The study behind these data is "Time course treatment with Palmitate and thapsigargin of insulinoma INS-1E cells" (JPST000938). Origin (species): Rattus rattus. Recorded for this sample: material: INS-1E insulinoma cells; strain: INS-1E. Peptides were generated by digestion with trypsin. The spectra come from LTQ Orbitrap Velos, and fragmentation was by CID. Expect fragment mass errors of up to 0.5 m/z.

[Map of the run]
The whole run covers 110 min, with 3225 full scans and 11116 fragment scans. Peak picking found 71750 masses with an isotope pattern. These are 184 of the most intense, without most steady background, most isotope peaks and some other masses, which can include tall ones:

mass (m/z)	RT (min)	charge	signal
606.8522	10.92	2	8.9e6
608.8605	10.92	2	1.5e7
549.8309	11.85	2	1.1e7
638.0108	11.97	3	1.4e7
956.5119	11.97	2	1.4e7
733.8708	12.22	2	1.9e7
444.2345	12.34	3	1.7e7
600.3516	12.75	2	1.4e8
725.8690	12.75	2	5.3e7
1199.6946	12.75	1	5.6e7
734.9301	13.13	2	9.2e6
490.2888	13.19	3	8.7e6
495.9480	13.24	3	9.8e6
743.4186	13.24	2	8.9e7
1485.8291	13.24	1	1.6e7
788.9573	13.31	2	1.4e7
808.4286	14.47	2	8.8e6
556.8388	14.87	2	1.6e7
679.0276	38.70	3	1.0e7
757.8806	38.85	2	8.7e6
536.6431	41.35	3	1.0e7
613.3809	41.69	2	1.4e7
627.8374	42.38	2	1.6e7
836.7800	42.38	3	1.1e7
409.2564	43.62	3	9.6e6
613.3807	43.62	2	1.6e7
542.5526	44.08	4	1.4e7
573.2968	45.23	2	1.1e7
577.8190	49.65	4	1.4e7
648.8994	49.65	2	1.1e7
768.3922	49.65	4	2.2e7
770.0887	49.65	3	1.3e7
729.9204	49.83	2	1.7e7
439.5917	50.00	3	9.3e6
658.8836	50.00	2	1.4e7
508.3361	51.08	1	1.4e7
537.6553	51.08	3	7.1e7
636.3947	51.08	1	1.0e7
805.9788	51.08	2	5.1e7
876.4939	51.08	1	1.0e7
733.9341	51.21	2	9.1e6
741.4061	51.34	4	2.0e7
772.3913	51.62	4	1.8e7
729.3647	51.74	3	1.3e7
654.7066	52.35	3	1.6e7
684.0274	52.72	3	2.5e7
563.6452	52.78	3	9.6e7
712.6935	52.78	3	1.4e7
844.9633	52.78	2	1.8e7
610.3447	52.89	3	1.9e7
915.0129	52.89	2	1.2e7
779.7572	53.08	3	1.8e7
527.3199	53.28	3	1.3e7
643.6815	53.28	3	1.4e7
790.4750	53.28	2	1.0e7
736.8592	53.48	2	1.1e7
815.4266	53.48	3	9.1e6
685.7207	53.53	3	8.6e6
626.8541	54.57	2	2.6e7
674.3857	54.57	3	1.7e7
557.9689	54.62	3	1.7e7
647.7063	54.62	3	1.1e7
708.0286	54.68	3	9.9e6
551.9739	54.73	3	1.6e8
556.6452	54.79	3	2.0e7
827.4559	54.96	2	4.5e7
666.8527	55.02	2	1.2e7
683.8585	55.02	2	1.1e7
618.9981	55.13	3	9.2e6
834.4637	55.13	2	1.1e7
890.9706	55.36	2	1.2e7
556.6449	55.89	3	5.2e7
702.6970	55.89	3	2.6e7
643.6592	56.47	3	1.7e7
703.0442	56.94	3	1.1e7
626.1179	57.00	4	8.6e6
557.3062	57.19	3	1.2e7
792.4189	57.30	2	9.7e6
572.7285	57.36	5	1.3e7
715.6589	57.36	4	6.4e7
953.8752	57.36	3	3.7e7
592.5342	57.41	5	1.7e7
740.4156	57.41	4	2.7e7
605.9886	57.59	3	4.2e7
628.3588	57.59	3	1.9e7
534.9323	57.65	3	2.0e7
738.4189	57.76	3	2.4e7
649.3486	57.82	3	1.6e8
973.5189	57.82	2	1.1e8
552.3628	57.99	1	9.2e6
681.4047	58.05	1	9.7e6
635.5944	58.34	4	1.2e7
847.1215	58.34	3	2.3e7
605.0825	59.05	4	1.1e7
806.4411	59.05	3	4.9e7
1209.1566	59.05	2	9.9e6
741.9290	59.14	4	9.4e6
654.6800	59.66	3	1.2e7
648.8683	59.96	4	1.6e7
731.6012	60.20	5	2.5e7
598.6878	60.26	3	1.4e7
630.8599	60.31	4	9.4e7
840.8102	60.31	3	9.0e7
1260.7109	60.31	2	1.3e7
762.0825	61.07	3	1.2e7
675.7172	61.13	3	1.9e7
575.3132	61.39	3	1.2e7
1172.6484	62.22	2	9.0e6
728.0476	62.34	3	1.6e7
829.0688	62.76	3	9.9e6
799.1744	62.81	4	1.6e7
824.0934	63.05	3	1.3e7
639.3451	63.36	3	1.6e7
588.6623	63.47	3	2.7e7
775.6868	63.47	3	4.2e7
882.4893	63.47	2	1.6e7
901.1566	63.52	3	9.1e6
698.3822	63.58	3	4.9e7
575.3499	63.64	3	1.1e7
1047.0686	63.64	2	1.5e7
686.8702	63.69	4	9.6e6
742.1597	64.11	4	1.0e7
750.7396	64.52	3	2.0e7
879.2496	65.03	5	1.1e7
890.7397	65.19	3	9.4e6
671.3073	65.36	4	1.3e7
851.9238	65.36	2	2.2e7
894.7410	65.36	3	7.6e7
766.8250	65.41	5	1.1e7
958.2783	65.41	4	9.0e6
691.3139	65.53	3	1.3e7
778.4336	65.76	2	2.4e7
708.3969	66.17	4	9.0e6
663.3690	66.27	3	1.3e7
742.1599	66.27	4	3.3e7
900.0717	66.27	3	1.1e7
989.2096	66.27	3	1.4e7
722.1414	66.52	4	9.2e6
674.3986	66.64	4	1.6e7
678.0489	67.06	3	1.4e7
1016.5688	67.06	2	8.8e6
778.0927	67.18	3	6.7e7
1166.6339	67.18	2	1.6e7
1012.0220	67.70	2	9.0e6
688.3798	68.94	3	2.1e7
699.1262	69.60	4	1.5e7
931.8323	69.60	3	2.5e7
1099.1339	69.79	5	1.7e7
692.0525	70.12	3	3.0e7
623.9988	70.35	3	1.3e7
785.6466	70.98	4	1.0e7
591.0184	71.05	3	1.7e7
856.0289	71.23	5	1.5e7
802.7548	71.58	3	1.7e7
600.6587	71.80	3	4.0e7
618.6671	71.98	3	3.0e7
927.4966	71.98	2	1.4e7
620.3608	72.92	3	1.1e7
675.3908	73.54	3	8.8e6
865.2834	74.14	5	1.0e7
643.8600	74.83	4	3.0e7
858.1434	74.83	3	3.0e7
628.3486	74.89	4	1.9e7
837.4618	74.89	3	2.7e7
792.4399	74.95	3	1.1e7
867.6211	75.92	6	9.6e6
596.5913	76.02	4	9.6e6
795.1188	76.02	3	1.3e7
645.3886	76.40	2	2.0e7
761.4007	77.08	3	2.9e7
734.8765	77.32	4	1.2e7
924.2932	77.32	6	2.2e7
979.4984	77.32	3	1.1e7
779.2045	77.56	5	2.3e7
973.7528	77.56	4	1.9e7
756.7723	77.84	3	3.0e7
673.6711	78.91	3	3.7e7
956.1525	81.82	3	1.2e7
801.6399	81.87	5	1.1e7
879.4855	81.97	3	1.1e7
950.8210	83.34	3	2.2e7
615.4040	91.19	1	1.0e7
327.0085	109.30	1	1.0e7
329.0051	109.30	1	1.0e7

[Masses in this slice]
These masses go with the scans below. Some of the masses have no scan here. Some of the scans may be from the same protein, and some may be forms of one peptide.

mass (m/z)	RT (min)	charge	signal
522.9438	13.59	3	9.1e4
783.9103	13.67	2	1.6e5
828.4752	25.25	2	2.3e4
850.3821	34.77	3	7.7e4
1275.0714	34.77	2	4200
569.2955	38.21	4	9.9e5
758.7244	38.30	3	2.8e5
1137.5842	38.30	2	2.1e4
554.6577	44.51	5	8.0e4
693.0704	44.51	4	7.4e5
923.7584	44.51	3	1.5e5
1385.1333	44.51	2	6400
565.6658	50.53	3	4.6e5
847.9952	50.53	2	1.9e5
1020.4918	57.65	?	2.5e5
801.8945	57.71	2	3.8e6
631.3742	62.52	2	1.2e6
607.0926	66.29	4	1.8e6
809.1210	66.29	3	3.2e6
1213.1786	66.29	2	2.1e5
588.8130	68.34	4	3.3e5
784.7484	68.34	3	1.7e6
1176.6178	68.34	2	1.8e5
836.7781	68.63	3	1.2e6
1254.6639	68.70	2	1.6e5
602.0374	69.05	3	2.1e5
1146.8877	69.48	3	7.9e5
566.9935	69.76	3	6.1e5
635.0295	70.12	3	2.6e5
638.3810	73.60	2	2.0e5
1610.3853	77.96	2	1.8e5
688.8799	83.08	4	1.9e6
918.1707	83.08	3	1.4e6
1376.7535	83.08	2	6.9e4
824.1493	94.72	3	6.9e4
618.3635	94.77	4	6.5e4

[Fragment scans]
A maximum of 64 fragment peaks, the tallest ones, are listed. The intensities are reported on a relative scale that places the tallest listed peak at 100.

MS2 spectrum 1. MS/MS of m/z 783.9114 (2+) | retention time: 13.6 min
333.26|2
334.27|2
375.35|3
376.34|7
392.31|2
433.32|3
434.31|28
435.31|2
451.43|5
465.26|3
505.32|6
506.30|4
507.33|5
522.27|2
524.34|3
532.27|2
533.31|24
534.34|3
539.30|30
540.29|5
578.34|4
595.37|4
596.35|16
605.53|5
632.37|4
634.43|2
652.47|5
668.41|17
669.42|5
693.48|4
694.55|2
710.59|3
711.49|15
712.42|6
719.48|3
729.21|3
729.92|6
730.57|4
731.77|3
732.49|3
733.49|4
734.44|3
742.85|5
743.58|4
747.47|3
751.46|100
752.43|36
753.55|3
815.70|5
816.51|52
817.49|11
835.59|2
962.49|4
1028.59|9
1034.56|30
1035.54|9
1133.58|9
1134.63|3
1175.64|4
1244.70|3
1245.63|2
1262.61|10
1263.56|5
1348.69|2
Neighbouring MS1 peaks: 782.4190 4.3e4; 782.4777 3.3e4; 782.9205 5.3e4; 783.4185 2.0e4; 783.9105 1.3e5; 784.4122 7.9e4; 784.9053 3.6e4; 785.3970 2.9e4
Call: (+304.21)-EVPADPDVHQR
ID confidence: 99%
Next best: none found
From: KN motif and ankyrin repeat domain-containing protein 2 (Kank2, D3ZD05, Rattus norvegicus)
Fragment matches:
y(6)²⁺ 376.34
b(1) 434.31
b(1) M+1 435.31
a(2) 505.32
y(4)-NH3 522.27
b(2) 533.31
b(2) M+1 534.34
y(4) 539.30
y(4) M+1 540.29
y(6)-H2O 733.49
y(6) 751.46
y(6) M+1 752.43
b(5) 816.51
b(5) M+1 817.49
b(7) 1028.59
y(9) 1034.56
y(9) M+1 1035.54
y(10) 1133.58
y(10) M+1 1134.63

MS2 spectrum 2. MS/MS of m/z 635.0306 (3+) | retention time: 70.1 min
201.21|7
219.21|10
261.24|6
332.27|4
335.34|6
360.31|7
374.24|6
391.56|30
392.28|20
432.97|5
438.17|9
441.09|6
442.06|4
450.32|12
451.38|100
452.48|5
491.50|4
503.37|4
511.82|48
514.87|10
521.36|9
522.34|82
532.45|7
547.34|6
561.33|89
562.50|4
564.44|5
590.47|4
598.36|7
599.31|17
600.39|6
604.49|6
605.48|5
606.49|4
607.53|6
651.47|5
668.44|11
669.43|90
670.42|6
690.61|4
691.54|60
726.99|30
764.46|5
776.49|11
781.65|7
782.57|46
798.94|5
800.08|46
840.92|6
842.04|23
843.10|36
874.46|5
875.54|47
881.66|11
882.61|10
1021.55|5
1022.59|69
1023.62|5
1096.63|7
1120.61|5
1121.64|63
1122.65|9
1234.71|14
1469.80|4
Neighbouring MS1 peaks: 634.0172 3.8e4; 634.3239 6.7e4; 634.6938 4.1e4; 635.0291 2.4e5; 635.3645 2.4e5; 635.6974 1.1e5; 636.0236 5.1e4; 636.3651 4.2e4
Call: (+304.21)-NIDEVFVLM(+15.99)AK(+304.21)
ID confidence: 99%
Next best: none found
From: Ras-related protein Rab-19 (Rab19, Q5M7U5, Rattus norvegicus)
Fragment matches:
y(3)²⁺ 335.34
b(5)²⁺ 438.17
y(1) 451.38
y(1) M+1 452.48
b(6)²⁺ 511.82
y(6)²⁺ 514.87
y(2) 522.34
b(2) 532.45
b(7)²⁺ 561.33
y(7)²⁺ 564.44
y(3)-H2O 651.47
y(3) 669.43
y(3) M+1 670.42
b(9)²⁺ 691.54
b(10)²⁺ 726.99
y(4)-H2O 764.46
b(4) 776.49
y(4) 782.57
b(5) 875.54
y(5) 881.66
b(6) 1022.59
b(6) M+1 1023.62
b(7) 1121.64
b(7) M+1 1122.65
b(8) 1234.71

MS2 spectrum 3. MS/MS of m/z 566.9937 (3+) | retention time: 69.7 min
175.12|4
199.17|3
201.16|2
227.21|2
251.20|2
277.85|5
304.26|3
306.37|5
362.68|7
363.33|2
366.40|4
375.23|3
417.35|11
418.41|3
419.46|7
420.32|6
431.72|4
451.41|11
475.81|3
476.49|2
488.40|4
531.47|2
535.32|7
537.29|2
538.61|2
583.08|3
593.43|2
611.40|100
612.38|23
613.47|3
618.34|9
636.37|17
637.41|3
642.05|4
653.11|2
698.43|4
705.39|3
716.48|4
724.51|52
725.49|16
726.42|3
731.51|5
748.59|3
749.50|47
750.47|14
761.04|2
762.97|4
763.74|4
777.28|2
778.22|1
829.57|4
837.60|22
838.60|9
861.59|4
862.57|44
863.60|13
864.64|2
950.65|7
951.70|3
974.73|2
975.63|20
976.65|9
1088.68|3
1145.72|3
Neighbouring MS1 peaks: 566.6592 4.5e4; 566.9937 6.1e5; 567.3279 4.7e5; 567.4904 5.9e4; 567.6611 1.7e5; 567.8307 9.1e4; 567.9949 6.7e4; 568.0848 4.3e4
Call: (+304.21)-DDTLLLIGHLER
ID confidence: 99%
Next best: none found
From: Nucleoporin 205 (Nup205, A0A8I5ZJ67, Rattus norvegicus)
Fragment matches:
y(1) 175.12
y(4)²⁺ 277.85
y(2) 304.26
y(5)²⁺ 306.37
y(3) 417.35
y(3) M+1 418.41
y(7)²⁺ 419.46
y(8)²⁺ 475.81
b(6)²⁺ 488.40
b(2) 535.32
y(10)²⁺ 583.08
y(5) 611.40
y(5) M+1 612.38
b(3)-H2O 618.34
b(3) 636.37
b(3) M+1 637.41
b(9)²⁺ 642.05
b(10)²⁺ 698.43
y(6) 724.51
y(6) M+1 725.49
b(4)-H2O 731.51
b(4) 749.50
b(4) M+1 750.47
b(11)²⁺ 762.97
y(7) 837.60
y(7) M+1 838.60
b(5) 862.57
b(5) M+1 863.60
y(8) 950.65
y(8) M+1 951.70
b(6) 975.63
b(6) M+1 976.65
b(7) 1088.68
b(8) 1145.72

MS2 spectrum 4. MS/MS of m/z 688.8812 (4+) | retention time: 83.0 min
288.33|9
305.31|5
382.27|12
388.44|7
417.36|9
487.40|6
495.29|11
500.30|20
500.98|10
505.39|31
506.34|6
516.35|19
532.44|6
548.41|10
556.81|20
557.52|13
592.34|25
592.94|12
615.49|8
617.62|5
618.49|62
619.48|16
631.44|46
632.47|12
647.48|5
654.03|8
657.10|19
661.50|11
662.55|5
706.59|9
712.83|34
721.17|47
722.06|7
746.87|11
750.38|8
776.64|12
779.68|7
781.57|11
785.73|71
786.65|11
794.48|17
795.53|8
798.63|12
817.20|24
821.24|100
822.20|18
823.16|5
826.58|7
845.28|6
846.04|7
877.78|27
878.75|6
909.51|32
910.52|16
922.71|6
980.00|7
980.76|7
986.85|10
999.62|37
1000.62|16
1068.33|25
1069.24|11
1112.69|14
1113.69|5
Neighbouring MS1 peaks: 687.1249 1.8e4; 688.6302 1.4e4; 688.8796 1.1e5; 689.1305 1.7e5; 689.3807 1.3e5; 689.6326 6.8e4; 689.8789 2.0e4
Call: (+304.21)-TVIYW(+31.99)LAEVK(+304.21)DYDVEIR
ID confidence: 90%
Next best: none found
From: Bis(5'-nucleosyl)-tetraphosphatase [asymmetrical] (Nudt2, Q6PEC0, Rattus norvegicus)
Fragment matches:
y(2) 288.33
y(3) 417.36
b(2)-H2O 487.40
b(2) 505.39
b(2) M+1 506.34
y(4) 516.35
b(3) 618.49
b(3) M+1 619.48
y(5) 631.44
y(5) M+1 632.47
b(8)²⁺ 657.10
b(9)²⁺ 706.59
y(14)³⁺ 712.83
y(9)²⁺ 721.17
b(4) 781.57
y(10)²⁺ 785.73
y(6) 794.48
y(6) M+1 795.53
y(11)²⁺ 821.24
y(12)²⁺ 877.78
y(7) 909.51
y(7) M+1 910.52
b(10)²⁺ 922.71
b(11)²⁺ 980.00
y(13)²⁺ 986.85
b(5) 999.62
b(5) M+1 1000.62
y(14)²⁺ 1068.33
b(6) 1112.69
b(6) M+1 1113.69

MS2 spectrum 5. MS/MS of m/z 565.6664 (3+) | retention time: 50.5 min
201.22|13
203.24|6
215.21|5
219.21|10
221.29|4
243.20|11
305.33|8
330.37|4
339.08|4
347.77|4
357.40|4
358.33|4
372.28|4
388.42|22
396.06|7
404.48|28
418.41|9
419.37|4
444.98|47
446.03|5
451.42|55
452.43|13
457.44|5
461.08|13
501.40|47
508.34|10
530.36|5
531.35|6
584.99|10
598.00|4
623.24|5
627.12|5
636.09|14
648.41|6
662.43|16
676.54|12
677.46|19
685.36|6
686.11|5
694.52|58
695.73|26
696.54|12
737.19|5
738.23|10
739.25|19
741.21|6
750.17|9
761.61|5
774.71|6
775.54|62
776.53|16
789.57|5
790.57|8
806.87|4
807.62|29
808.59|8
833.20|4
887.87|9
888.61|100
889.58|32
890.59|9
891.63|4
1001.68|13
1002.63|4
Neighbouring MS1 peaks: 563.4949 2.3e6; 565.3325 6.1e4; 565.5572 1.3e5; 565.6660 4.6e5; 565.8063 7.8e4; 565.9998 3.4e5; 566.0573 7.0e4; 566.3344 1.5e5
Call: (+304.21)-NQDLILENK(+304.21)
ID confidence: 99%
Next best: none found
From: MIA SH3 domain ER export factor 3 (Mia3, A0ABK0LMS4, Rattus norvegicus)
Fragment matches:
y(3)²⁺ 347.77
b(4)²⁺ 388.42
y(4)²⁺ 404.48
b(5)²⁺ 444.98
y(1) 451.42
y(1) M+1 452.43
y(5)²⁺ 461.08
b(6)²⁺ 501.40
b(2)-NH3 530.36
b(3) 662.43
y(3)-H2O 676.54
y(3)-NH3 677.46
y(3) 694.52
b(4) 775.54
b(4) M+1 776.53
y(4)-H2O 789.57
y(4)-NH3 790.57
y(4) 807.62
y(4) M+1 808.59
b(5) 888.61
b(5) M+1 889.58
b(6) 1001.68
b(6) M+1 1002.63

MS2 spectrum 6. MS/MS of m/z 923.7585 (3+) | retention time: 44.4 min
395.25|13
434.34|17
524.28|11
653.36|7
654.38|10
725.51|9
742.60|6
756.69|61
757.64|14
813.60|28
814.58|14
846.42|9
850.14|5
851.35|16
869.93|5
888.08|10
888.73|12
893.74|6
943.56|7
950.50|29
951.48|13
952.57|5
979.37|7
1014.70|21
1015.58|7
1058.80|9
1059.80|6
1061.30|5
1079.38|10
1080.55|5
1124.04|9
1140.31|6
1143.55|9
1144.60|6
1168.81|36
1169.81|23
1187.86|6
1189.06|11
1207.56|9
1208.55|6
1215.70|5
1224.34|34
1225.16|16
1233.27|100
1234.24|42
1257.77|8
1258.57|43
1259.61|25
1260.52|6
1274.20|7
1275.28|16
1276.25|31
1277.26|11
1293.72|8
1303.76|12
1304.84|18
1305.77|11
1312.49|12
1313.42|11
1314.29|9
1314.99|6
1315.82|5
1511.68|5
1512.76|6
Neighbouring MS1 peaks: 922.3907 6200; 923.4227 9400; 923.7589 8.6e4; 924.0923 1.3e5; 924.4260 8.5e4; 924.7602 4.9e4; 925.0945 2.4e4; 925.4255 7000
Call: (+304.21)-EGYAW(+31.99)AEDK(+304.21)EHC(+57.02)EEYGR
ID confidence: 85%
Next best: none of these (prob. 15%)
From: RNA-splicing ligase RtcB homolog (Rtcb, Q6AYT3, Rattus norvegicus)
Fragment matches:
y(3) 395.25
b(1) 434.34
y(4) 524.28
y(5) 653.36
b(3) 654.38
b(4) 725.51
y(9)²⁺ 756.69
y(6) 813.60
y(6) M+1 814.58
b(9)²⁺ 846.42
b(5) 943.56
y(7) 950.50
y(7) M+1 951.48
b(11)²⁺ 979.37
y(14)²⁺ 1058.80
y(8) 1079.38
y(8) M+1 1080.55
y(15)²⁺ 1140.31
b(7) 1143.55
b(7) M+1 1144.60
y(16)²⁺ 1168.81
b(8) 1258.57
b(8) M+1 1259.61
y(9) 1511.68
y(9) M+1 1512.76

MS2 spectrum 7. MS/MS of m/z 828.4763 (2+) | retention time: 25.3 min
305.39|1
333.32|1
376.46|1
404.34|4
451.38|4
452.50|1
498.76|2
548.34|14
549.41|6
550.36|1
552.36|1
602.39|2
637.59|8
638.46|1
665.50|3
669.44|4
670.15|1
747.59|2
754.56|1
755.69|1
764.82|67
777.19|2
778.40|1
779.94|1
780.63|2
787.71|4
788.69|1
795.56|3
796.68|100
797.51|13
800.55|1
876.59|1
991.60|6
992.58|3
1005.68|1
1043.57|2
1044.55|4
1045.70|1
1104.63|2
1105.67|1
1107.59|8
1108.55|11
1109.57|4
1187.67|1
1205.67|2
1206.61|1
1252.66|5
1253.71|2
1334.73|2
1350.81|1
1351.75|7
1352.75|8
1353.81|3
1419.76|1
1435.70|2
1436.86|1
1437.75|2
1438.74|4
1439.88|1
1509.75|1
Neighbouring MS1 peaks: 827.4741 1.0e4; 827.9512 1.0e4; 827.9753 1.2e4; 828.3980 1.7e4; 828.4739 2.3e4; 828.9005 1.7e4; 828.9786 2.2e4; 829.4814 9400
Call: (+304.21)-VSQQEDITK(+304.21)
ID confidence: 90%
Next best: none found
From: Inositol monophosphatase 1 (Impa1, P97697, Rattus norvegicus)
Fragment matches:
b(1) 404.34
y(1) 451.38
y(1) M+1 452.50
b(3)-NH3 602.39
y(3) 665.50
b(6) 991.60
b(6) M+1 992.58
b(7) 1104.63
b(7) M+1 1105.67
b(8) 1205.67
b(8) M+1 1206.61
y(8) 1252.66
y(8) M+1 1253.71

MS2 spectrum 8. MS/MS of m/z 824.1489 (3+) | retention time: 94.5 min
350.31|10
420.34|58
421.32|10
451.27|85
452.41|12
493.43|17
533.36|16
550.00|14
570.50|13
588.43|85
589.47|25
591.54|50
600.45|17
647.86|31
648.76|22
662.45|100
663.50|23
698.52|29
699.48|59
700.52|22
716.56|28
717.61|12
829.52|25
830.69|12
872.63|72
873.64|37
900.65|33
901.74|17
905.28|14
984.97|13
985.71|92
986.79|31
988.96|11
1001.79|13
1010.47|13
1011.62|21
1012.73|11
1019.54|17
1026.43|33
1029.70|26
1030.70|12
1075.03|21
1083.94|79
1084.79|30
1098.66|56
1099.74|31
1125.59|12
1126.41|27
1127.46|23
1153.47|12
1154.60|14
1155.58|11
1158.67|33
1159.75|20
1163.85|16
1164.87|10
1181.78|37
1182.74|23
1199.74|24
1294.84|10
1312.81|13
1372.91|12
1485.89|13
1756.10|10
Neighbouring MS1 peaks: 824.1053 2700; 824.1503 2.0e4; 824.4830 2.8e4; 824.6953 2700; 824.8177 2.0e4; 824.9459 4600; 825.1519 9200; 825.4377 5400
Call: (+304.21)-DLEPLILTIEEAIQHK(+304.21)
ID confidence: 99%
Next best: none found
From: Aldehyde oxidase 1 (Aox1, Q9Z0U5, Rattus norvegicus)
Fragment matches:
b(1) 420.34
b(1) M+1 421.32
y(1) 451.27
y(1) M+1 452.41
b(6)²⁺ 493.43
b(2) 533.36
b(7)²⁺ 550.00
y(2)-H2O 570.50
y(2) 588.43
y(2) M+1 589.47
b(8)-H2O²⁺ 591.54
b(8)²⁺ 600.45
b(3) 662.45
b(3) M+1 663.50
y(3)-H2O 698.52
y(3)-NH3 699.48
y(3)-NH3 M+1 700.52
y(3) 716.56
y(3) M+1 717.61
y(4) 829.52
y(4) M+1 830.69
b(5) 872.63
b(5) M+1 873.64
y(5) 900.65
y(5) M+1 901.74
y(13)²⁺ 905.28
b(6) 985.71
b(6) M+1 986.79
b(15)-H2O²⁺ 1001.79
b(15)²⁺ 1010.47
y(6)-H2O 1011.62
y(6)-H2O M+1 1012.73
y(15)²⁺ 1026.43
y(6) 1029.70
y(6) M+1 1030.70
b(7) 1098.66
b(7) M+1 1099.74
y(7) 1158.67
y(7) M+1 1159.75
b(8)-H2O 1181.78
b(8)-H2O M+1 1182.74
b(8) 1199.74
b(9)-H2O 1294.84
b(9) 1312.81
y(9) 1372.91
y(10) 1485.89

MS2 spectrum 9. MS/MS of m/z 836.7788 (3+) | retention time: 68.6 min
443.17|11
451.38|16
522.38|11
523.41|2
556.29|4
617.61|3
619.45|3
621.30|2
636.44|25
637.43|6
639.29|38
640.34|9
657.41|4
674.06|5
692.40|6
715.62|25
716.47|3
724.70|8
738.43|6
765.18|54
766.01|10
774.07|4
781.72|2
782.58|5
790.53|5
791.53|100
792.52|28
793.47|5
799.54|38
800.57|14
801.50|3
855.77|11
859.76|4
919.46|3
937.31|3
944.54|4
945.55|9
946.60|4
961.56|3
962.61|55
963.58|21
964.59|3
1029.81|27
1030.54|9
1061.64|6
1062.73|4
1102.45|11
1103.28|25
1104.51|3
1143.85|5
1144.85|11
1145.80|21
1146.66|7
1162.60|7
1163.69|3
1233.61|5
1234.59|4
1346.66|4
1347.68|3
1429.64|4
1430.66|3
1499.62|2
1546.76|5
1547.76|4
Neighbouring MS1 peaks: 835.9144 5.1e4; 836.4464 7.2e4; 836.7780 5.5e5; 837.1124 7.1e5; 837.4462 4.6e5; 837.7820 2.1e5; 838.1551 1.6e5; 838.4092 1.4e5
Call: (+304.21)-C(+57.02)NLVPTDEITVYYNAK(+304.21)
ID confidence: 99%
Next best: none found
From: Isoleucine--tRNA ligase, cytoplasmic (Iars1, F1LS86, Rattus norvegicus)
Fragment matches:
y(1) 451.38
y(2) 522.38
y(2) M+1 523.41
b(8)²⁺ 617.61
y(3)-NH3 619.45
y(3) 636.44
y(3) M+1 637.43
b(9)²⁺ 674.06
b(3) 692.40
b(10)-H2O²⁺ 715.62
b(11)-H2O²⁺ 765.18
b(11)²⁺ 774.07
y(4)-NH3 782.58
b(4) 791.53
b(4) M+1 792.52
y(4) 799.54
y(4) M+1 800.57
b(12)²⁺ 855.77
y(5)-H2O 944.54
y(5)-NH3 945.55
y(5)-NH3 M+1 946.60
a(6) 961.56
y(5) 962.61
y(5) M+1 963.58
b(15)²⁺ 1029.81
y(6) 1061.64
y(6) M+1 1062.73
y(7) 1162.60
y(7) M+1 1163.69
b(8) 1233.61
b(8) M+1 1234.59
b(9) 1346.66
b(9) M+1 1347.68
b(11) 1546.76
b(11) M+1 1547.76

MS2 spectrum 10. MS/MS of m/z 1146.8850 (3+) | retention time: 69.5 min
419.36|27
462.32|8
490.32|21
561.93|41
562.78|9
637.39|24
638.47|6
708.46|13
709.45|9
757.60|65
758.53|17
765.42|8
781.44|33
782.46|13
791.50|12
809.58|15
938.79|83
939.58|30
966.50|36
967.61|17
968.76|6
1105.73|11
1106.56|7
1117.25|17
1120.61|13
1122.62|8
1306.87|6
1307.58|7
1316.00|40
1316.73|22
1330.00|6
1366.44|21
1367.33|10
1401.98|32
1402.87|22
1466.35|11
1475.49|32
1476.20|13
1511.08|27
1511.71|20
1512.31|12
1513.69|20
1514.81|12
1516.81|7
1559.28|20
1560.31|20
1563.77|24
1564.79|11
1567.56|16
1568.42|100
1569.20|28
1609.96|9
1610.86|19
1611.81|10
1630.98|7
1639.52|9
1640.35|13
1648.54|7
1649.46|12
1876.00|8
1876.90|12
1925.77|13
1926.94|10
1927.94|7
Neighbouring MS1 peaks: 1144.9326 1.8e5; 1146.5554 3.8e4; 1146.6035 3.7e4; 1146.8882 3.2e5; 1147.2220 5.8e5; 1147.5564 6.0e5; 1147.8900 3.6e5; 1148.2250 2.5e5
Call: (+304.21)-NAFATPTISLQDSC(+57.02)DYLDRGQPTSSFSR
ID confidence: 90%
Next best: none found
From: SPT6 homolog, histone chaperone and transcription elongation factor (Supt6h, F1LR36, Rattus norvegicus)
Fragment matches:
b(1) 419.36
a(2) 462.32
b(2) 490.32
y(10)²⁺ 561.93
b(3) 637.39
b(3) M+1 638.47
b(4) 708.46
y(13)²⁺ 757.60
y(7) 781.44
y(7) M+1 782.46
b(5)-H2O 791.50
b(5) 809.58
y(16)²⁺ 938.79
y(9) 966.50
y(9) M+1 967.61
b(8) 1120.61
y(10) 1122.62
y(23)-H2O²⁺ 1306.87
y(23)²⁺ 1316.00
b(21)²⁺ 1330.00
y(24)²⁺ 1366.44
y(25)²⁺ 1401.98
y(26)-H2O²⁺ 1466.35
y(26)²⁺ 1475.49
y(27)²⁺ 1511.08
y(13) 1513.69
y(13) M+1 1514.81
b(12) 1563.77
b(12) M+1 1564.79
y(16) 1876.00
y(16) M+1 1876.90

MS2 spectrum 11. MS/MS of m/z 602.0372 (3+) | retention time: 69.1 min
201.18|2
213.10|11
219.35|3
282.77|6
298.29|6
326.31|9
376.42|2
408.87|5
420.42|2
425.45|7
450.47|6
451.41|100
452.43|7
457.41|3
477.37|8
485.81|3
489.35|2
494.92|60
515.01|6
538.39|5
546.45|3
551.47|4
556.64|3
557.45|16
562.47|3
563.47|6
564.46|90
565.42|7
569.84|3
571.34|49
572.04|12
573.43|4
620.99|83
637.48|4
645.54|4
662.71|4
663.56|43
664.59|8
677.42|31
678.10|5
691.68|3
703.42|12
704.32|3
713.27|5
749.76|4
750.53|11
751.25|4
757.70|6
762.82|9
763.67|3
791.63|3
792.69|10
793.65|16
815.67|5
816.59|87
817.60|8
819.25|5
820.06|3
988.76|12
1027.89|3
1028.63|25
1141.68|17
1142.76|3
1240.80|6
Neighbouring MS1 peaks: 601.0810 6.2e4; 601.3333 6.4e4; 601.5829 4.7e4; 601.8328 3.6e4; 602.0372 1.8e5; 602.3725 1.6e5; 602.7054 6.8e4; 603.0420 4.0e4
Call: (+304.21)-ATPEIPDIVLK(+304.21)
ID confidence: 99%
Next best: none found
From: MIA SH3 domain ER export factor 3 (Mia3, A0ABK0LMS4, Rattus norvegicus)
Fragment matches:
y(2)²⁺ 282.77
b(1) 376.42
b(5)²⁺ 408.87
y(1) 451.41
y(1) M+1 452.43
b(6)²⁺ 457.41
b(2) 477.37
y(6)²⁺ 494.92
b(7)²⁺ 515.01
y(7)²⁺ 551.47
b(8)-H2O²⁺ 562.47
y(2) 564.46
y(2) M+1 565.42
b(8)²⁺ 571.34
b(9)²⁺ 620.99
y(3)-H2O 645.54
y(3) 663.56
b(10)²⁺ 677.42
b(4) 703.42
b(4) M+1 704.32
b(5) 816.59
b(5) M+1 817.60
y(6) 988.76
b(7) 1028.63
b(8) 1141.68
b(8) M+1 1142.76
b(9) 1240.80

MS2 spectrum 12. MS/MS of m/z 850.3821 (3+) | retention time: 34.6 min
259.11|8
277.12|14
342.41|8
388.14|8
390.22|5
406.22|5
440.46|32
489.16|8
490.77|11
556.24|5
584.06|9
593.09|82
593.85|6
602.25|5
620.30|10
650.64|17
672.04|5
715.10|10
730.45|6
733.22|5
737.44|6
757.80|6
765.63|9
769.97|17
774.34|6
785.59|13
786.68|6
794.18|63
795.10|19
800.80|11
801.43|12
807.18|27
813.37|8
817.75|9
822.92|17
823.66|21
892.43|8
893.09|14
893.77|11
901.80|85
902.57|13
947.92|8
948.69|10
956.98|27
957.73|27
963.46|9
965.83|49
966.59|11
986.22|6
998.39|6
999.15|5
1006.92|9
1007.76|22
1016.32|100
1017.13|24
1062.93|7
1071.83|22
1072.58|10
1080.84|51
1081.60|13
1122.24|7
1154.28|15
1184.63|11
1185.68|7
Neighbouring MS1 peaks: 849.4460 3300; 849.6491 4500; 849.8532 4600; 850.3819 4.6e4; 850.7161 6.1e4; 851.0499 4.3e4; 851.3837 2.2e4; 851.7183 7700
Call: (+42.01)-AEM(+15.99)ETQNTGTEDGFTPVTHRGGR
ID confidence: 99%
Next best: none found
From: Putatative 28 kDa protein, isoform CRA_a (LOC289809, A6JPZ3, Rattus norvegicus)
Fragment matches:
y(6)²⁺ 342.41
b(3) 390.22
y(8)²⁺ 440.46
y(9)²⁺ 490.77
y(11)²⁺ 593.09
b(5)-H2O 602.25
b(5) 620.30
y(12)²⁺ 650.64
y(13)²⁺ 715.10
y(14)²⁺ 765.63
y(21)³⁺ 769.97
b(14)²⁺ or y(15)-NH3²⁺ 785.59
y(15)²⁺ 794.18
y(17)-H2O²⁺ 892.43
y(17)²⁺ 901.80
b(8) or y(9)-NH3 963.46
y(18)²⁺ 965.83
y(19)²⁺ 1016.32
y(20)²⁺ 1080.84
y(21)²⁺ 1154.28
y(11) 1184.63
y(11) M+1 1185.68

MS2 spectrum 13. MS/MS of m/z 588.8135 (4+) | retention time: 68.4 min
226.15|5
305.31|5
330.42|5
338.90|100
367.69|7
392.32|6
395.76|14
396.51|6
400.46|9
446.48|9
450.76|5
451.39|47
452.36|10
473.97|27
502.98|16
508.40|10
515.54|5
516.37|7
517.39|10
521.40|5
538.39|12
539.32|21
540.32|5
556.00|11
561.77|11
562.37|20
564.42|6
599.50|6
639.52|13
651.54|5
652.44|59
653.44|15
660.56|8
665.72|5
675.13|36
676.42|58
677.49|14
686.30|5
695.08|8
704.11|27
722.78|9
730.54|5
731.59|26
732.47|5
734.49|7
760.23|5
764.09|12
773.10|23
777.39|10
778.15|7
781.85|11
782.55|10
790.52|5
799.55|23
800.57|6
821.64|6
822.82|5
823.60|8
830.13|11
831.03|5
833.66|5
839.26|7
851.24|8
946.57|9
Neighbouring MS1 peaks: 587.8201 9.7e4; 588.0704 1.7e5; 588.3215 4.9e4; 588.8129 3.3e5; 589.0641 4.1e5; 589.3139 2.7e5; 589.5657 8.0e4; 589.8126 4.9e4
Call: (+304.21)-SFIFM(+15.99)SEDALTNPQK(+304.21)
ID confidence: 99%
Next best: none found
From: ARB2 cotranscriptional regulator A (Arb2a, A0A1W2Q630, Rattus norvegicus)
Fragment matches:
y(1)²⁺ 226.15
y(3)²⁺ 338.90
b(1) 392.32
y(4)²⁺ 395.76
b(4)²⁺ 400.46
y(5)²⁺ 446.48
y(1) 451.39
y(1) M+1 452.36
b(5)²⁺ 473.97
y(6)²⁺ 502.98
b(2)-H2O 521.40
y(7)²⁺ 538.39
b(2) 539.32
b(2) M+1 540.32
y(2)-NH3 562.37
b(8)²⁺ 639.52
b(3) 652.44
b(3) M+1 653.44
y(9)²⁺ 660.56
b(9)²⁺ 675.13
y(3) 676.42
y(3) M+1 677.49
y(10)-H2O²⁺ 695.08
y(10)²⁺ 704.11
b(10)²⁺ 731.59
b(11)-H2O²⁺ 773.10
y(11)²⁺ 777.39
b(11)²⁺ 781.85
y(4) 790.52
b(4) 799.55
b(4) M+1 800.57
b(12)-H2O²⁺ 830.13
y(12)²⁺ 851.24
b(5) 946.57

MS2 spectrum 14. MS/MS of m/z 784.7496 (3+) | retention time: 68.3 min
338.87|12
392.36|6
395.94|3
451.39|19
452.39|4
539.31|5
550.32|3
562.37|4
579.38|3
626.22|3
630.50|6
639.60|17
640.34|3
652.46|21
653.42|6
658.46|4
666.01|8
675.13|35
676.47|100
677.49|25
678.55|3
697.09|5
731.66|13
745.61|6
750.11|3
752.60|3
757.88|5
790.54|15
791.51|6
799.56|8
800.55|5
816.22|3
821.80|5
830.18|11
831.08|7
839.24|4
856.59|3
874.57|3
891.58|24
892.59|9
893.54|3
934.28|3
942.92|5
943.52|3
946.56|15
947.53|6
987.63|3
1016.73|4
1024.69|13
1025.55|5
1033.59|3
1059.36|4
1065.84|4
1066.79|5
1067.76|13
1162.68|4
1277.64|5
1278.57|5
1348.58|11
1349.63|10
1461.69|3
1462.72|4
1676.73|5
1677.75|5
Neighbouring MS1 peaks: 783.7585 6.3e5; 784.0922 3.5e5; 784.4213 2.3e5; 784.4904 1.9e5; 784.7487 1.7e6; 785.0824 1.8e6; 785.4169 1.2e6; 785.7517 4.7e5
The same neutral mass as scan 13, in a different charge state and at about the same time. The peaks in common include scan 13's b(8)²⁺, b(9)²⁺, b(10)²⁺, y(1), y(3), y(3)²⁺, y(4) and y(4)²⁺.
Call: (+304.21)-SFIFM(+15.99)SEDALTNPQK(+304.21)
ID confidence: 99%
Next best: none found
From: ARB2 cotranscriptional regulator A (Arb2a, A0A1W2Q630, Rattus norvegicus)
Fragment matches:
y(3)²⁺ 338.87
b(1) 392.36
y(4)²⁺ 395.94
y(1) 451.39
y(1) M+1 452.39
b(2) 539.31
y(2)-NH3 562.37
y(2) 579.38
b(8)-H2O²⁺ 630.50
b(8)²⁺ 639.60
b(3) 652.46
b(3) M+1 653.42
y(3)-H2O 658.46
b(9)-H2O²⁺ 666.01
b(9)²⁺ 675.13
y(3) 676.47
y(3) M+1 677.49
b(10)²⁺ 731.66
y(4) 790.54
y(4) M+1 791.51
b(4) 799.56
b(4) M+1 800.55
b(12)-H2O²⁺ 830.18
y(5)-NH3 874.57
y(5) 891.58
y(5) M+1 892.59
b(5) 946.56
b(5) M+1 947.53
y(6)-NH3 987.63
b(6) 1033.59
b(7) 1162.68
b(8) 1277.64
b(9) 1348.58
b(9) M+1 1349.63
b(10) 1461.69
b(12) 1676.73
b(12) M+1 1677.75

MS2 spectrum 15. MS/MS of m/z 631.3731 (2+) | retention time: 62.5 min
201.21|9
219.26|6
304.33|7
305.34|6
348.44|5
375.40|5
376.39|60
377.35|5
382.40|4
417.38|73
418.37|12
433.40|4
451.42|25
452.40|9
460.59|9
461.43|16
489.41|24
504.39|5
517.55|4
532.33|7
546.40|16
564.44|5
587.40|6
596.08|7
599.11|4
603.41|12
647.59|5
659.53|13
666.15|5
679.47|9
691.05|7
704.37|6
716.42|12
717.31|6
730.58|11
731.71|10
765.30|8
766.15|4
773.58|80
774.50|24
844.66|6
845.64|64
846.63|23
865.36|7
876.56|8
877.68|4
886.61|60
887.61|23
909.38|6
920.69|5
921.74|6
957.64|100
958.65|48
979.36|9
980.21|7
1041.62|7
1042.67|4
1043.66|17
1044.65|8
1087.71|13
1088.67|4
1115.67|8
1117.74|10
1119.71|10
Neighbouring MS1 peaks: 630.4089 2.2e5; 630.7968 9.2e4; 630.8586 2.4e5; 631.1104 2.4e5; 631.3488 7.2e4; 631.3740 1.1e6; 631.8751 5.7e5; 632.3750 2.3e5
Call: (+304.21)-ALGLADLER
ID confidence: 99%
Next best: none found
From: HECT and RLD domain containing E3 ubiquitin protein ligase family member 1 (Herc1, A0A0G2JTT6, Rattus norvegicus)
Fragment matches:
y(2) 304.33
a(1) 348.44
b(1) 376.39
b(1) M+1 377.35
y(3) 417.38
y(3) M+1 418.37
a(2) 461.43
b(2) 489.41
y(4) 532.33
b(3) 546.40
y(5) 603.41
b(4) 659.53
y(6) 716.42
y(6) M+1 717.31
b(5) 730.58
y(7) 773.58
y(7) M+1 774.50
b(6) 845.64
b(6) M+1 846.63
y(8) 886.61
y(8) M+1 887.61
b(8) 1087.71
b(8) M+1 1088.67

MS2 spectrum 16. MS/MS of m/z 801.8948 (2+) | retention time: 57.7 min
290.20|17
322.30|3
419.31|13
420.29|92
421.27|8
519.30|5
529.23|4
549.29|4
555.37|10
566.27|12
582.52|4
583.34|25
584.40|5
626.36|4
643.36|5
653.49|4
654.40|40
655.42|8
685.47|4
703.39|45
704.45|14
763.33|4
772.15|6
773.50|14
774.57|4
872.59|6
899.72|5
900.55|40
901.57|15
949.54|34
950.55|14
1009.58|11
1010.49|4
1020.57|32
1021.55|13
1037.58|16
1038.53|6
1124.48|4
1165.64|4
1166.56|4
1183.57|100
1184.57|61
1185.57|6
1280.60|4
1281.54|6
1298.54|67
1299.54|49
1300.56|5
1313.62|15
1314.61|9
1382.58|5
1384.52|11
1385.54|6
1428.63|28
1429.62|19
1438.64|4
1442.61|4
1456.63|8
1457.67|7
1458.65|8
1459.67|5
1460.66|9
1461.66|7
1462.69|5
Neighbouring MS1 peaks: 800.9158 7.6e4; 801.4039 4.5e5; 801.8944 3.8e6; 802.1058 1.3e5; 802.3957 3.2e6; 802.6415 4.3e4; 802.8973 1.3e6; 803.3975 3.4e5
Call: (+304.21)-DYAFVHFEDR
ID confidence: 99%
Next best: none found
From: Heterogeneous nuclear ribonucleoprotein Q (Hnrnpr, Q566E4, Rattus norvegicus)
Fragment matches:
y(2) 290.20
y(3) 419.31
b(1) 420.29
b(1) M+1 421.27
y(4)-NH3 549.29
a(2) 555.37
y(4) 566.27
b(2) 583.34
b(2) M+1 584.40
a(3) 626.36
b(3) 654.40
b(3) M+1 655.42
y(5)-H2O 685.47
y(5) 703.39
y(5) M+1 704.45
a(4) 773.50
a(5) 872.59
b(5) 900.55
b(5) M+1 901.57
y(7) 949.54
y(7) M+1 950.55
a(6) 1009.58
y(8) 1020.57
y(8) M+1 1021.55
b(6) 1037.58
b(6) M+1 1038.53
y(9)-H2O 1165.64
y(9) 1183.57
b(8) 1313.62
b(8) M+1 1314.61
b(9) 1428.63
b(9) M+1 1429.62

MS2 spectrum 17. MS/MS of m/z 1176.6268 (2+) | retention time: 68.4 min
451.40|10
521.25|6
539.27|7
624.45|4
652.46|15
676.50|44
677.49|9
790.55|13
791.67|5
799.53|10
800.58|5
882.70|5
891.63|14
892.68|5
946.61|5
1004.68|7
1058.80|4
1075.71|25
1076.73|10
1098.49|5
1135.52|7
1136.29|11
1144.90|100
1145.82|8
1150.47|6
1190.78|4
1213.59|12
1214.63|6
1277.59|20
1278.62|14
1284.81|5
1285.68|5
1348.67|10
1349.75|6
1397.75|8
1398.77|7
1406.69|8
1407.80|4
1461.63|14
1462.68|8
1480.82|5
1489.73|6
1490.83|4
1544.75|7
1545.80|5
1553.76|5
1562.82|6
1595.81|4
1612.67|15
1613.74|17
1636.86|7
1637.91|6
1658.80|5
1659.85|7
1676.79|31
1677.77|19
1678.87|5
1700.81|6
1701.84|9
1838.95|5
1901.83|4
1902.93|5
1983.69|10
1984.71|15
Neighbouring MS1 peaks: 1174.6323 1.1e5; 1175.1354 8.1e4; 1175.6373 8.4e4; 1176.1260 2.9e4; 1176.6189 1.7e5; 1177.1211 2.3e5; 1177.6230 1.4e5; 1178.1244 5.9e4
Same neutral mass as scan 14, at another charge and at about the same time. Shared peaks include scan 14's b(8), b(9), b(10), b(12), y(1), y(3), y(4) and y(5).
Call: (+304.21)-SFIFM(+15.99)SEDALTNPQK(+304.21)
ID confidence: 90%
Next best: none found
From: ARB2 cotranscriptional regulator A (Arb2a, A0A1W2Q630, Rattus norvegicus)
Fragment matches:
y(1) 451.40
b(2)-H2O 521.25
b(2) 539.27
a(3) 624.45
b(3) 652.46
y(3) 676.50
y(3) M+1 677.49
y(4) 790.55
y(4) M+1 791.67
b(4) 799.53
b(4) M+1 800.58
y(5) 891.63
y(5) M+1 892.68
b(5) 946.61
y(6) 1004.68
y(7)-NH3 1058.80
y(7) 1075.71
y(7) M+1 1076.73
y(8) 1190.78
b(8) 1277.59
b(8) M+1 1278.62
b(9) 1348.67
b(9) M+1 1349.75
y(10) 1406.69
y(10) M+1 1407.80
b(10) 1461.63
b(10) M+1 1462.68
b(11)-H2O 1544.75
b(11)-H2O M+1 1545.80
y(11) 1553.76
b(11) 1562.82
b(12)-H2O 1658.80
b(12)-NH3 1659.85
b(12) 1676.79
b(12) M+1 1677.77
y(12) 1700.81

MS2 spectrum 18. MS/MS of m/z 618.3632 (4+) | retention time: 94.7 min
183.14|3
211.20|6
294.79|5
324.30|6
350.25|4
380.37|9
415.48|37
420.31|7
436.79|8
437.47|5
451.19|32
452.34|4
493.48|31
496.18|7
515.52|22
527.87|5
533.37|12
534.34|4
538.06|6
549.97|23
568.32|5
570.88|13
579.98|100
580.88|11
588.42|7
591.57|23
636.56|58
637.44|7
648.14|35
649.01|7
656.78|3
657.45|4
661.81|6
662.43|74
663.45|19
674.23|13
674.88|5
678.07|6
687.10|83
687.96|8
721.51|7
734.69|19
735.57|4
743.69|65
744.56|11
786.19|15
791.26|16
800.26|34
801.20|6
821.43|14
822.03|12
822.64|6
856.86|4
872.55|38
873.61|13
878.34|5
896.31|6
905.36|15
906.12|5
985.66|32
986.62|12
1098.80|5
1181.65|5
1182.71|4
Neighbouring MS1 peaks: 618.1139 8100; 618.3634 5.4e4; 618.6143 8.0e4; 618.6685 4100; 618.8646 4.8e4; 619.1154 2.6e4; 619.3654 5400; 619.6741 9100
The same neutral mass as scan 8, in a different charge state and at about the same time. The peaks in common include that scan's b(5), b(6), b(6)²⁺, b(7), b(7)²⁺, y(1), y(2) and y(13)²⁺.
Call: (+304.21)-DLEPLILTIEEAIQHK(+304.21)
ID confidence: 99%
Next best: none found
From: Aldehyde oxidase 1 (Aox1, Q9Z0U5, Rattus norvegicus)
Fragment matches:
y(2)²⁺ 294.79
b(4)²⁺ 380.37
y(4)²⁺ 415.48
b(1) 420.31
b(5)²⁺ 436.79
y(1) 451.19
y(1) M+1 452.34
b(6)²⁺ 493.48
y(6)²⁺ or b(2)-H2O 515.52
b(2) 533.37
b(2) M+1 534.34
b(7)²⁺ 549.97
y(7)²⁺ 579.98
y(2) 588.42
b(8)-H2O²⁺ 591.57
y(8)²⁺ 636.56
b(9)-H2O²⁺ 648.14
b(3) 662.43
b(3) M+1 663.45
y(9)²⁺ 687.10
b(10)²⁺ 721.51
y(10)-H2O²⁺ 734.69
y(10)²⁺ 743.69
b(11)²⁺ 786.19
y(11)-H2O²⁺ 791.26
y(11)²⁺ 800.26
b(12)²⁺ 821.43
y(12)²⁺ 856.86
b(5) 872.55
b(5) M+1 873.61
b(13)²⁺ 878.34
y(13)²⁺ 905.36
b(6) 985.66
b(6) M+1 986.62
b(7) 1098.80

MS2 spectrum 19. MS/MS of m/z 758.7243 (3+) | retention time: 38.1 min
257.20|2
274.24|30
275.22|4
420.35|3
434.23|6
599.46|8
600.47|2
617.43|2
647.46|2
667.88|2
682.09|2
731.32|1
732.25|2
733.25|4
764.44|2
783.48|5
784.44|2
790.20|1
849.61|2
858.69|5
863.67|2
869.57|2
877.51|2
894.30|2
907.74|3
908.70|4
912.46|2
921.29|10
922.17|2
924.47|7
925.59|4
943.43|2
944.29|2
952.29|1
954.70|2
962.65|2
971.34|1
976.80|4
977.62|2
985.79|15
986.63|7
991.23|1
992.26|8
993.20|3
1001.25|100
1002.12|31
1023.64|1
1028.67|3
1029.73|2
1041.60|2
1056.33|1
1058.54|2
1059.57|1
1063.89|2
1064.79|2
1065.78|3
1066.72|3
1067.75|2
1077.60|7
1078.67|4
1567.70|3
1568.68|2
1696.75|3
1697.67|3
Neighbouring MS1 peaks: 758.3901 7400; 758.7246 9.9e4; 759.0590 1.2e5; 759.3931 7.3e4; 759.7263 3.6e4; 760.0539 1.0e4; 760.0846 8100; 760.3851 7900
Call: (+304.21)-ESGSVVVDREESHVADVR
ID confidence: 99%
Next best: none found
From: MIA SH3 domain ER export factor 3 (Mia3, A0ABK0LMS4, Rattus norvegicus)
Fragment matches:
y(2)-NH3 257.20
y(2) 274.24
b(1) 434.23
y(10)²⁺ 599.46
b(5) 764.44
y(7) 783.48
y(7) M+1 784.44
b(13)²⁺ 858.69
y(8) 912.46
y(17)²⁺ 921.29
b(15)²⁺ 943.43
b(16)²⁺ 1001.25
y(9) 1041.60
b(8) 1077.60
b(8) M+1 1078.67
y(15) 1696.75
y(15) M+1 1697.67

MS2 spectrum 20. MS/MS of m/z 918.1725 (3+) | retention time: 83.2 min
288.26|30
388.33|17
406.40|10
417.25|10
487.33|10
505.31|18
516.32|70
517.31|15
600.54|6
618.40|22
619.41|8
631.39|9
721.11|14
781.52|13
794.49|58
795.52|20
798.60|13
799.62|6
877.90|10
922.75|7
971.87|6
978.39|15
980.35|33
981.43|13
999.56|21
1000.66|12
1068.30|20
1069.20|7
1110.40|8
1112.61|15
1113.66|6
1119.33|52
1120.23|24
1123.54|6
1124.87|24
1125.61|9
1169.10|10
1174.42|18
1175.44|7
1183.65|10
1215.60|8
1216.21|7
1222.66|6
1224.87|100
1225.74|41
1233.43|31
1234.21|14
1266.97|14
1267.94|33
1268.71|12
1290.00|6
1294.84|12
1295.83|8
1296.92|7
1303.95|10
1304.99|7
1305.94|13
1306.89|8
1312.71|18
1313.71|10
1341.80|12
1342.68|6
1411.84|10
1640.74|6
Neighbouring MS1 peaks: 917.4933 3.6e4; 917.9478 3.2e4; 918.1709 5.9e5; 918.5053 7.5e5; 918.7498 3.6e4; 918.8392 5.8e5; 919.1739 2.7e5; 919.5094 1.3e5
Same neutral mass as scan 4, in a different charge state and at about the same time. The peaks in common include that scan's y(2), y(3), y(4), y(5), y(6), y(9)²⁺, y(12)²⁺ and y(14)²⁺.
Call: (+304.21)-TVIYW(+31.99)LAEVK(+304.21)DYDVEIR
ID confidence: 90%
Next best: none found
From: Bis(5'-nucleosyl)-tetraphosphatase [asymmetrical] (Nudt2, Q6PEC0, Rattus norvegicus)
Fragment matches:
y(2) 288.26
b(1) 406.40
y(3) 417.25
b(2)-H2O 487.33
b(2) 505.31
y(4) 516.32
y(4) M+1 517.31
b(3)-H2O 600.54
b(3) 618.40
b(3) M+1 619.41
y(5) 631.39
y(9)²⁺ 721.11
b(4) 781.52
y(6) 794.49
y(6) M+1 795.52
y(12)²⁺ 877.90
b(10)²⁺ 922.75
b(11)²⁺ 980.35
b(5) 999.56
b(5) M+1 1000.66
y(14)²⁺ 1068.30
b(6) 1112.61
b(6) M+1 1113.66
b(13)²⁺ 1119.33
y(15)²⁺ 1124.87
b(14)²⁺ 1169.10
y(16)²⁺ 1174.42
b(7) 1183.65
b(15)²⁺ 1233.43
b(16)²⁺ 1290.00
b(8) 1312.71
b(8) M+1 1313.71
y(8) 1341.80
y(8) M+1 1342.68
b(9) 1411.84
y(11) 1640.74

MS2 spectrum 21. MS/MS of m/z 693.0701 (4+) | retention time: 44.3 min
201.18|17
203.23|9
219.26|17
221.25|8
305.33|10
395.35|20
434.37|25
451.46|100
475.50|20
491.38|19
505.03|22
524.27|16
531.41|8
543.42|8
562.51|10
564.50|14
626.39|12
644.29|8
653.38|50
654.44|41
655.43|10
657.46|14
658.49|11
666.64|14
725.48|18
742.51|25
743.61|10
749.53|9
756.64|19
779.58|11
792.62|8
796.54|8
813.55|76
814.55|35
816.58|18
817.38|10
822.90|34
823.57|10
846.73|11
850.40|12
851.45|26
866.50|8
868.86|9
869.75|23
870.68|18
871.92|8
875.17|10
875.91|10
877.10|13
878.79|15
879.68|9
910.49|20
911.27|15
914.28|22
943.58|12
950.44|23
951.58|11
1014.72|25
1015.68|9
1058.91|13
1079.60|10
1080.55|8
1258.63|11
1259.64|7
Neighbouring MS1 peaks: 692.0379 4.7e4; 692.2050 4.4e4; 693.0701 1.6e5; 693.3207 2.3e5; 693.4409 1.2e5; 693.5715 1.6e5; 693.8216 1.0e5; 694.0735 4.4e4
The same neutral mass as scan 6, in a different charge state and at about the same time. The peaks in common include that scan's b(8), y(3), y(4), y(5), y(6), y(7), y(8) and y(9)²⁺.
Call: (+304.21)-EGYAW(+31.99)AEDK(+304.21)EHC(+57.02)EEYGR
ID confidence: 90%
Next best: none found
From: RNA-splicing ligase RtcB homolog (Rtcb, Q6AYT3, Rattus norvegicus)
Fragment matches:
y(3) 395.35
b(1) 434.37
b(2) 491.38
y(4) 524.27
y(8)-H2O²⁺ 531.41
y(10)³⁺ 543.42
a(3) 626.39
y(5) 653.38
b(4) 725.48
y(9)²⁺ 756.64
y(6) 813.55
y(6) M+1 814.55
y(11)²⁺ 878.79
b(10)²⁺ 910.49
y(12)²⁺ 914.28
b(5) 943.58
y(7) 950.44
y(7) M+1 951.58
y(14)²⁺ or b(12)²⁺ 1058.91
y(8) 1079.60
y(8) M+1 1080.55
b(8) 1258.63
b(8) M+1 1259.64

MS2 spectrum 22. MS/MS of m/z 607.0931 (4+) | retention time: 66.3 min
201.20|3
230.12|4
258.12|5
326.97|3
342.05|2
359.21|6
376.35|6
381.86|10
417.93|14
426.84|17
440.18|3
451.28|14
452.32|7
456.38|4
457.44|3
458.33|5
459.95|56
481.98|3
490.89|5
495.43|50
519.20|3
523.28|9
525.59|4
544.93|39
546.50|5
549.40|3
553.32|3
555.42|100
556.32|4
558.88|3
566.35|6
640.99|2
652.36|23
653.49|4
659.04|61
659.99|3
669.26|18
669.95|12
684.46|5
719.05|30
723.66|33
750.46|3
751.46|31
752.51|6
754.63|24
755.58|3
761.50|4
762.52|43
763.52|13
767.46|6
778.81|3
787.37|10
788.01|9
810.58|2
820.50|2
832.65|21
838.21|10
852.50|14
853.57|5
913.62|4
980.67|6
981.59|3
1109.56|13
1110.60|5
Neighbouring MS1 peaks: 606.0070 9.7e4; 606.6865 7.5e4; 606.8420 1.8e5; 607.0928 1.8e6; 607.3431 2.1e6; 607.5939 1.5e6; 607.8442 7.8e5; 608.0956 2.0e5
Call: (+304.21)-FAEVTQEVEVARPVDK(+304.21)
ID confidence: 99%
Next best: none found
From: Kinesin family member 23 (Kif23, A0A8I6GJ20, Rattus norvegicus)
Fragment matches:
y(4)²⁺ 381.86
b(5)²⁺ 426.84
y(1) 451.28
y(5)²⁺ 459.95
y(6)²⁺ or a(2) 495.43
b(2) 523.28
y(7)²⁺ 544.93
b(7)²⁺ 555.42
y(2) 566.35
b(3) 652.36
b(3) M+1 653.49
y(9)²⁺ 659.04
b(9)²⁺ 669.26
b(10)²⁺ 719.05
y(10)²⁺ 723.66
b(4) 751.46
b(4) M+1 752.51
b(11)²⁺ 754.63
y(4) 762.52
y(4) M+1 763.52
y(11)²⁺ 787.37
b(12)²⁺ 832.65
y(12)²⁺ 838.21
b(5) 852.50
b(5) M+1 853.57
b(6) 980.67
b(6) M+1 981.59
b(7) 1109.56
b(7) M+1 1110.60

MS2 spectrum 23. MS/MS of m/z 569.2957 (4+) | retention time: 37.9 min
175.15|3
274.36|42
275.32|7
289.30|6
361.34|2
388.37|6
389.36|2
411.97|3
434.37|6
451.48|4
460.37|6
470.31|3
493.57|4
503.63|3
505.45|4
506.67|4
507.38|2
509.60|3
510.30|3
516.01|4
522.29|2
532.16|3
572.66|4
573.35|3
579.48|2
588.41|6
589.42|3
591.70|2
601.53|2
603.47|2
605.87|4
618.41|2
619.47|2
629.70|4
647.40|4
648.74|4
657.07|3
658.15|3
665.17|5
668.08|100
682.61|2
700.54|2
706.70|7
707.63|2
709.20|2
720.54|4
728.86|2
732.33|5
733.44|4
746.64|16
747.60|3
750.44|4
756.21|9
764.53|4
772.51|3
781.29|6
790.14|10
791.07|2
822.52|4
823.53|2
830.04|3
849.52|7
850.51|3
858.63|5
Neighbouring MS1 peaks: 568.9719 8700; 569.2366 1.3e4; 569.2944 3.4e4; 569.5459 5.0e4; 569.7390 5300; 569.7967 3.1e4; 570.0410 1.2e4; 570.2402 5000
Same neutral mass as scan 19, at another charge and at about the same time. The peaks in common include that scan's b(1), b(5) and y(2).
Call: (+304.21)-ESGSVVVDREESHVADVR
ID confidence: 99%
Next best: none found
From: MIA SH3 domain ER export factor 3 (Mia3, A0ABK0LMS4, Rattus norvegicus)
Fragment matches:
y(1) 175.15
y(2) 274.36
b(1) 434.37
y(4) 460.37
b(4)-H2O 647.40
b(16)³⁺ 668.08
b(11)²⁺ 746.64
y(13)²⁺ 756.21
b(5) 764.53
b(12)²⁺ 790.14

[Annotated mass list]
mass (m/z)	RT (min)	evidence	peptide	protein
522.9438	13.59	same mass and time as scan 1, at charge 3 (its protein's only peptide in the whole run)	(+304.21)-EVPADPDVHQR	Kank2 (rests on one peptide)
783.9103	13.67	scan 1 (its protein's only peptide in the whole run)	(+304.21)-EVPADPDVHQR	Kank2 (rests on one peptide)
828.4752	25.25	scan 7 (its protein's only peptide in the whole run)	(+304.21)-VSQQEDITK(+304.21)	Impa1 (rests on one peptide)
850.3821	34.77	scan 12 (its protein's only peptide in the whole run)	(+42.01)-AEM(+15.99)ETQNTGTEDGFTPVTHRGGR	Putatative 28 kDa protein, isoform CRA_a (A6JPZ3) (rests on one peptide)
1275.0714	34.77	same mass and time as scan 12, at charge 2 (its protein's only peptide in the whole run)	(+42.01)-AEM(+15.99)ETQNTGTEDGFTPVTHRGGR	Putatative 28 kDa protein, isoform CRA_a (A6JPZ3) (rests on one peptide)
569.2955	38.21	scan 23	(+304.21)-ESGSVVVDREESHVADVR	Mia3
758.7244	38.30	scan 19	(+304.21)-ESGSVVVDREESHVADVR	Mia3
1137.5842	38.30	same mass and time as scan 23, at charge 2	(+304.21)-ESGSVVVDREESHVADVR	Mia3
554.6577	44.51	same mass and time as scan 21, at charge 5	(+304.21)-EGYAW(+31.99)AEDK(+304.21)EHC(+57.02)EEYGR	Rtcb
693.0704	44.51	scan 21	(+304.21)-EGYAW(+31.99)AEDK(+304.21)EHC(+57.02)EEYGR	Rtcb
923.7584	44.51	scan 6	(+304.21)-EGYAW(+31.99)AEDK(+304.21)EHC(+57.02)EEYGR	Rtcb
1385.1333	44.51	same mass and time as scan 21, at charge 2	(+304.21)-EGYAW(+31.99)AEDK(+304.21)EHC(+57.02)EEYGR	Rtcb
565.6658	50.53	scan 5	(+304.21)-NQDLILENK(+304.21)	Mia3
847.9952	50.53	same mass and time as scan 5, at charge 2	(+304.21)-NQDLILENK(+304.21)	Mia3
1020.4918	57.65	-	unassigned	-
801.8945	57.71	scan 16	(+304.21)-DYAFVHFEDR	Hnrnpr
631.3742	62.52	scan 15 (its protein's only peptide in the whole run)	(+304.21)-ALGLADLER	Herc1 (rests on one peptide)
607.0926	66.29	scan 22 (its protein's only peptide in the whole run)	(+304.21)-FAEVTQEVEVARPVDK(+304.21)	Kif23 (rests on one peptide)
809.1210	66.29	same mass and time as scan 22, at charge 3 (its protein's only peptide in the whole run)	(+304.21)-FAEVTQEVEVARPVDK(+304.21)	Kif23 (rests on one peptide)
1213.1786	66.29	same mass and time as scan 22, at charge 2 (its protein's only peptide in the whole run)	(+304.21)-FAEVTQEVEVARPVDK(+304.21)	Kif23 (rests on one peptide)
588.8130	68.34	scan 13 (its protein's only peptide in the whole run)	(+304.21)-SFIFM(+15.99)SEDALTNPQK(+304.21)	Arb2a (rests on one peptide)
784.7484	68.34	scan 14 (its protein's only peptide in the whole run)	(+304.21)-SFIFM(+15.99)SEDALTNPQK(+304.21)	Arb2a (rests on one peptide)
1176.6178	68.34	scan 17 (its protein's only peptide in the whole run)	(+304.21)-SFIFM(+15.99)SEDALTNPQK(+304.21)	Arb2a (rests on one peptide)
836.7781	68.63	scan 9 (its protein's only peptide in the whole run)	(+304.21)-C(+57.02)NLVPTDEITVYYNAK(+304.21)	Iars1 (rests on one peptide)
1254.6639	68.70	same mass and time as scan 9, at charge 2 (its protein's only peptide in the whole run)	(+304.21)-C(+57.02)NLVPTDEITVYYNAK(+304.21)	Iars1 (rests on one peptide)
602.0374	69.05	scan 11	(+304.21)-ATPEIPDIVLK(+304.21)	Mia3
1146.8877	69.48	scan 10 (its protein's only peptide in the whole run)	(+304.21)-NAFATPTISLQDSC(+57.02)DYLDRGQPTSSFSR	Supt6h (rests on one peptide)
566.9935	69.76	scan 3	(+304.21)-DDTLLLIGHLER	Nup205
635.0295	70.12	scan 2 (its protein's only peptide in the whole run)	(+304.21)-NIDEVFVLM(+15.99)AK(+304.21)	Rab19 (rests on one peptide)
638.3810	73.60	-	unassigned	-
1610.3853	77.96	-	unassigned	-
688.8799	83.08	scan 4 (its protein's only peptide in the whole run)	(+304.21)-TVIYW(+31.99)LAEVK(+304.21)DYDVEIR	Nudt2 (rests on one peptide)
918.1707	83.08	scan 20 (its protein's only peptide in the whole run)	(+304.21)-TVIYW(+31.99)LAEVK(+304.21)DYDVEIR	Nudt2 (rests on one peptide)
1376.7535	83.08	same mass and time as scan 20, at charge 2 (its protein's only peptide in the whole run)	(+304.21)-TVIYW(+31.99)LAEVK(+304.21)DYDVEIR	Nudt2 (rests on one peptide)
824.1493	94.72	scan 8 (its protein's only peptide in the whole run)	(+304.21)-DLEPLILTIEEAIQHK(+304.21)	Aox1 (rests on one peptide)
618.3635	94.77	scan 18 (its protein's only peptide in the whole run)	(+304.21)-DLEPLILTIEEAIQHK(+304.21)	Aox1 (rests on one peptide)

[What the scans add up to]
- Scans 5, 11, 19 and 23: 3 peptides of MIA SH3 domain ER export factor 3 (Mia3, A0ABK0LMS4, Rattus norvegicus). These scans cover residues 790-807, 894-904 and 1366-1374 of its 1968 residues.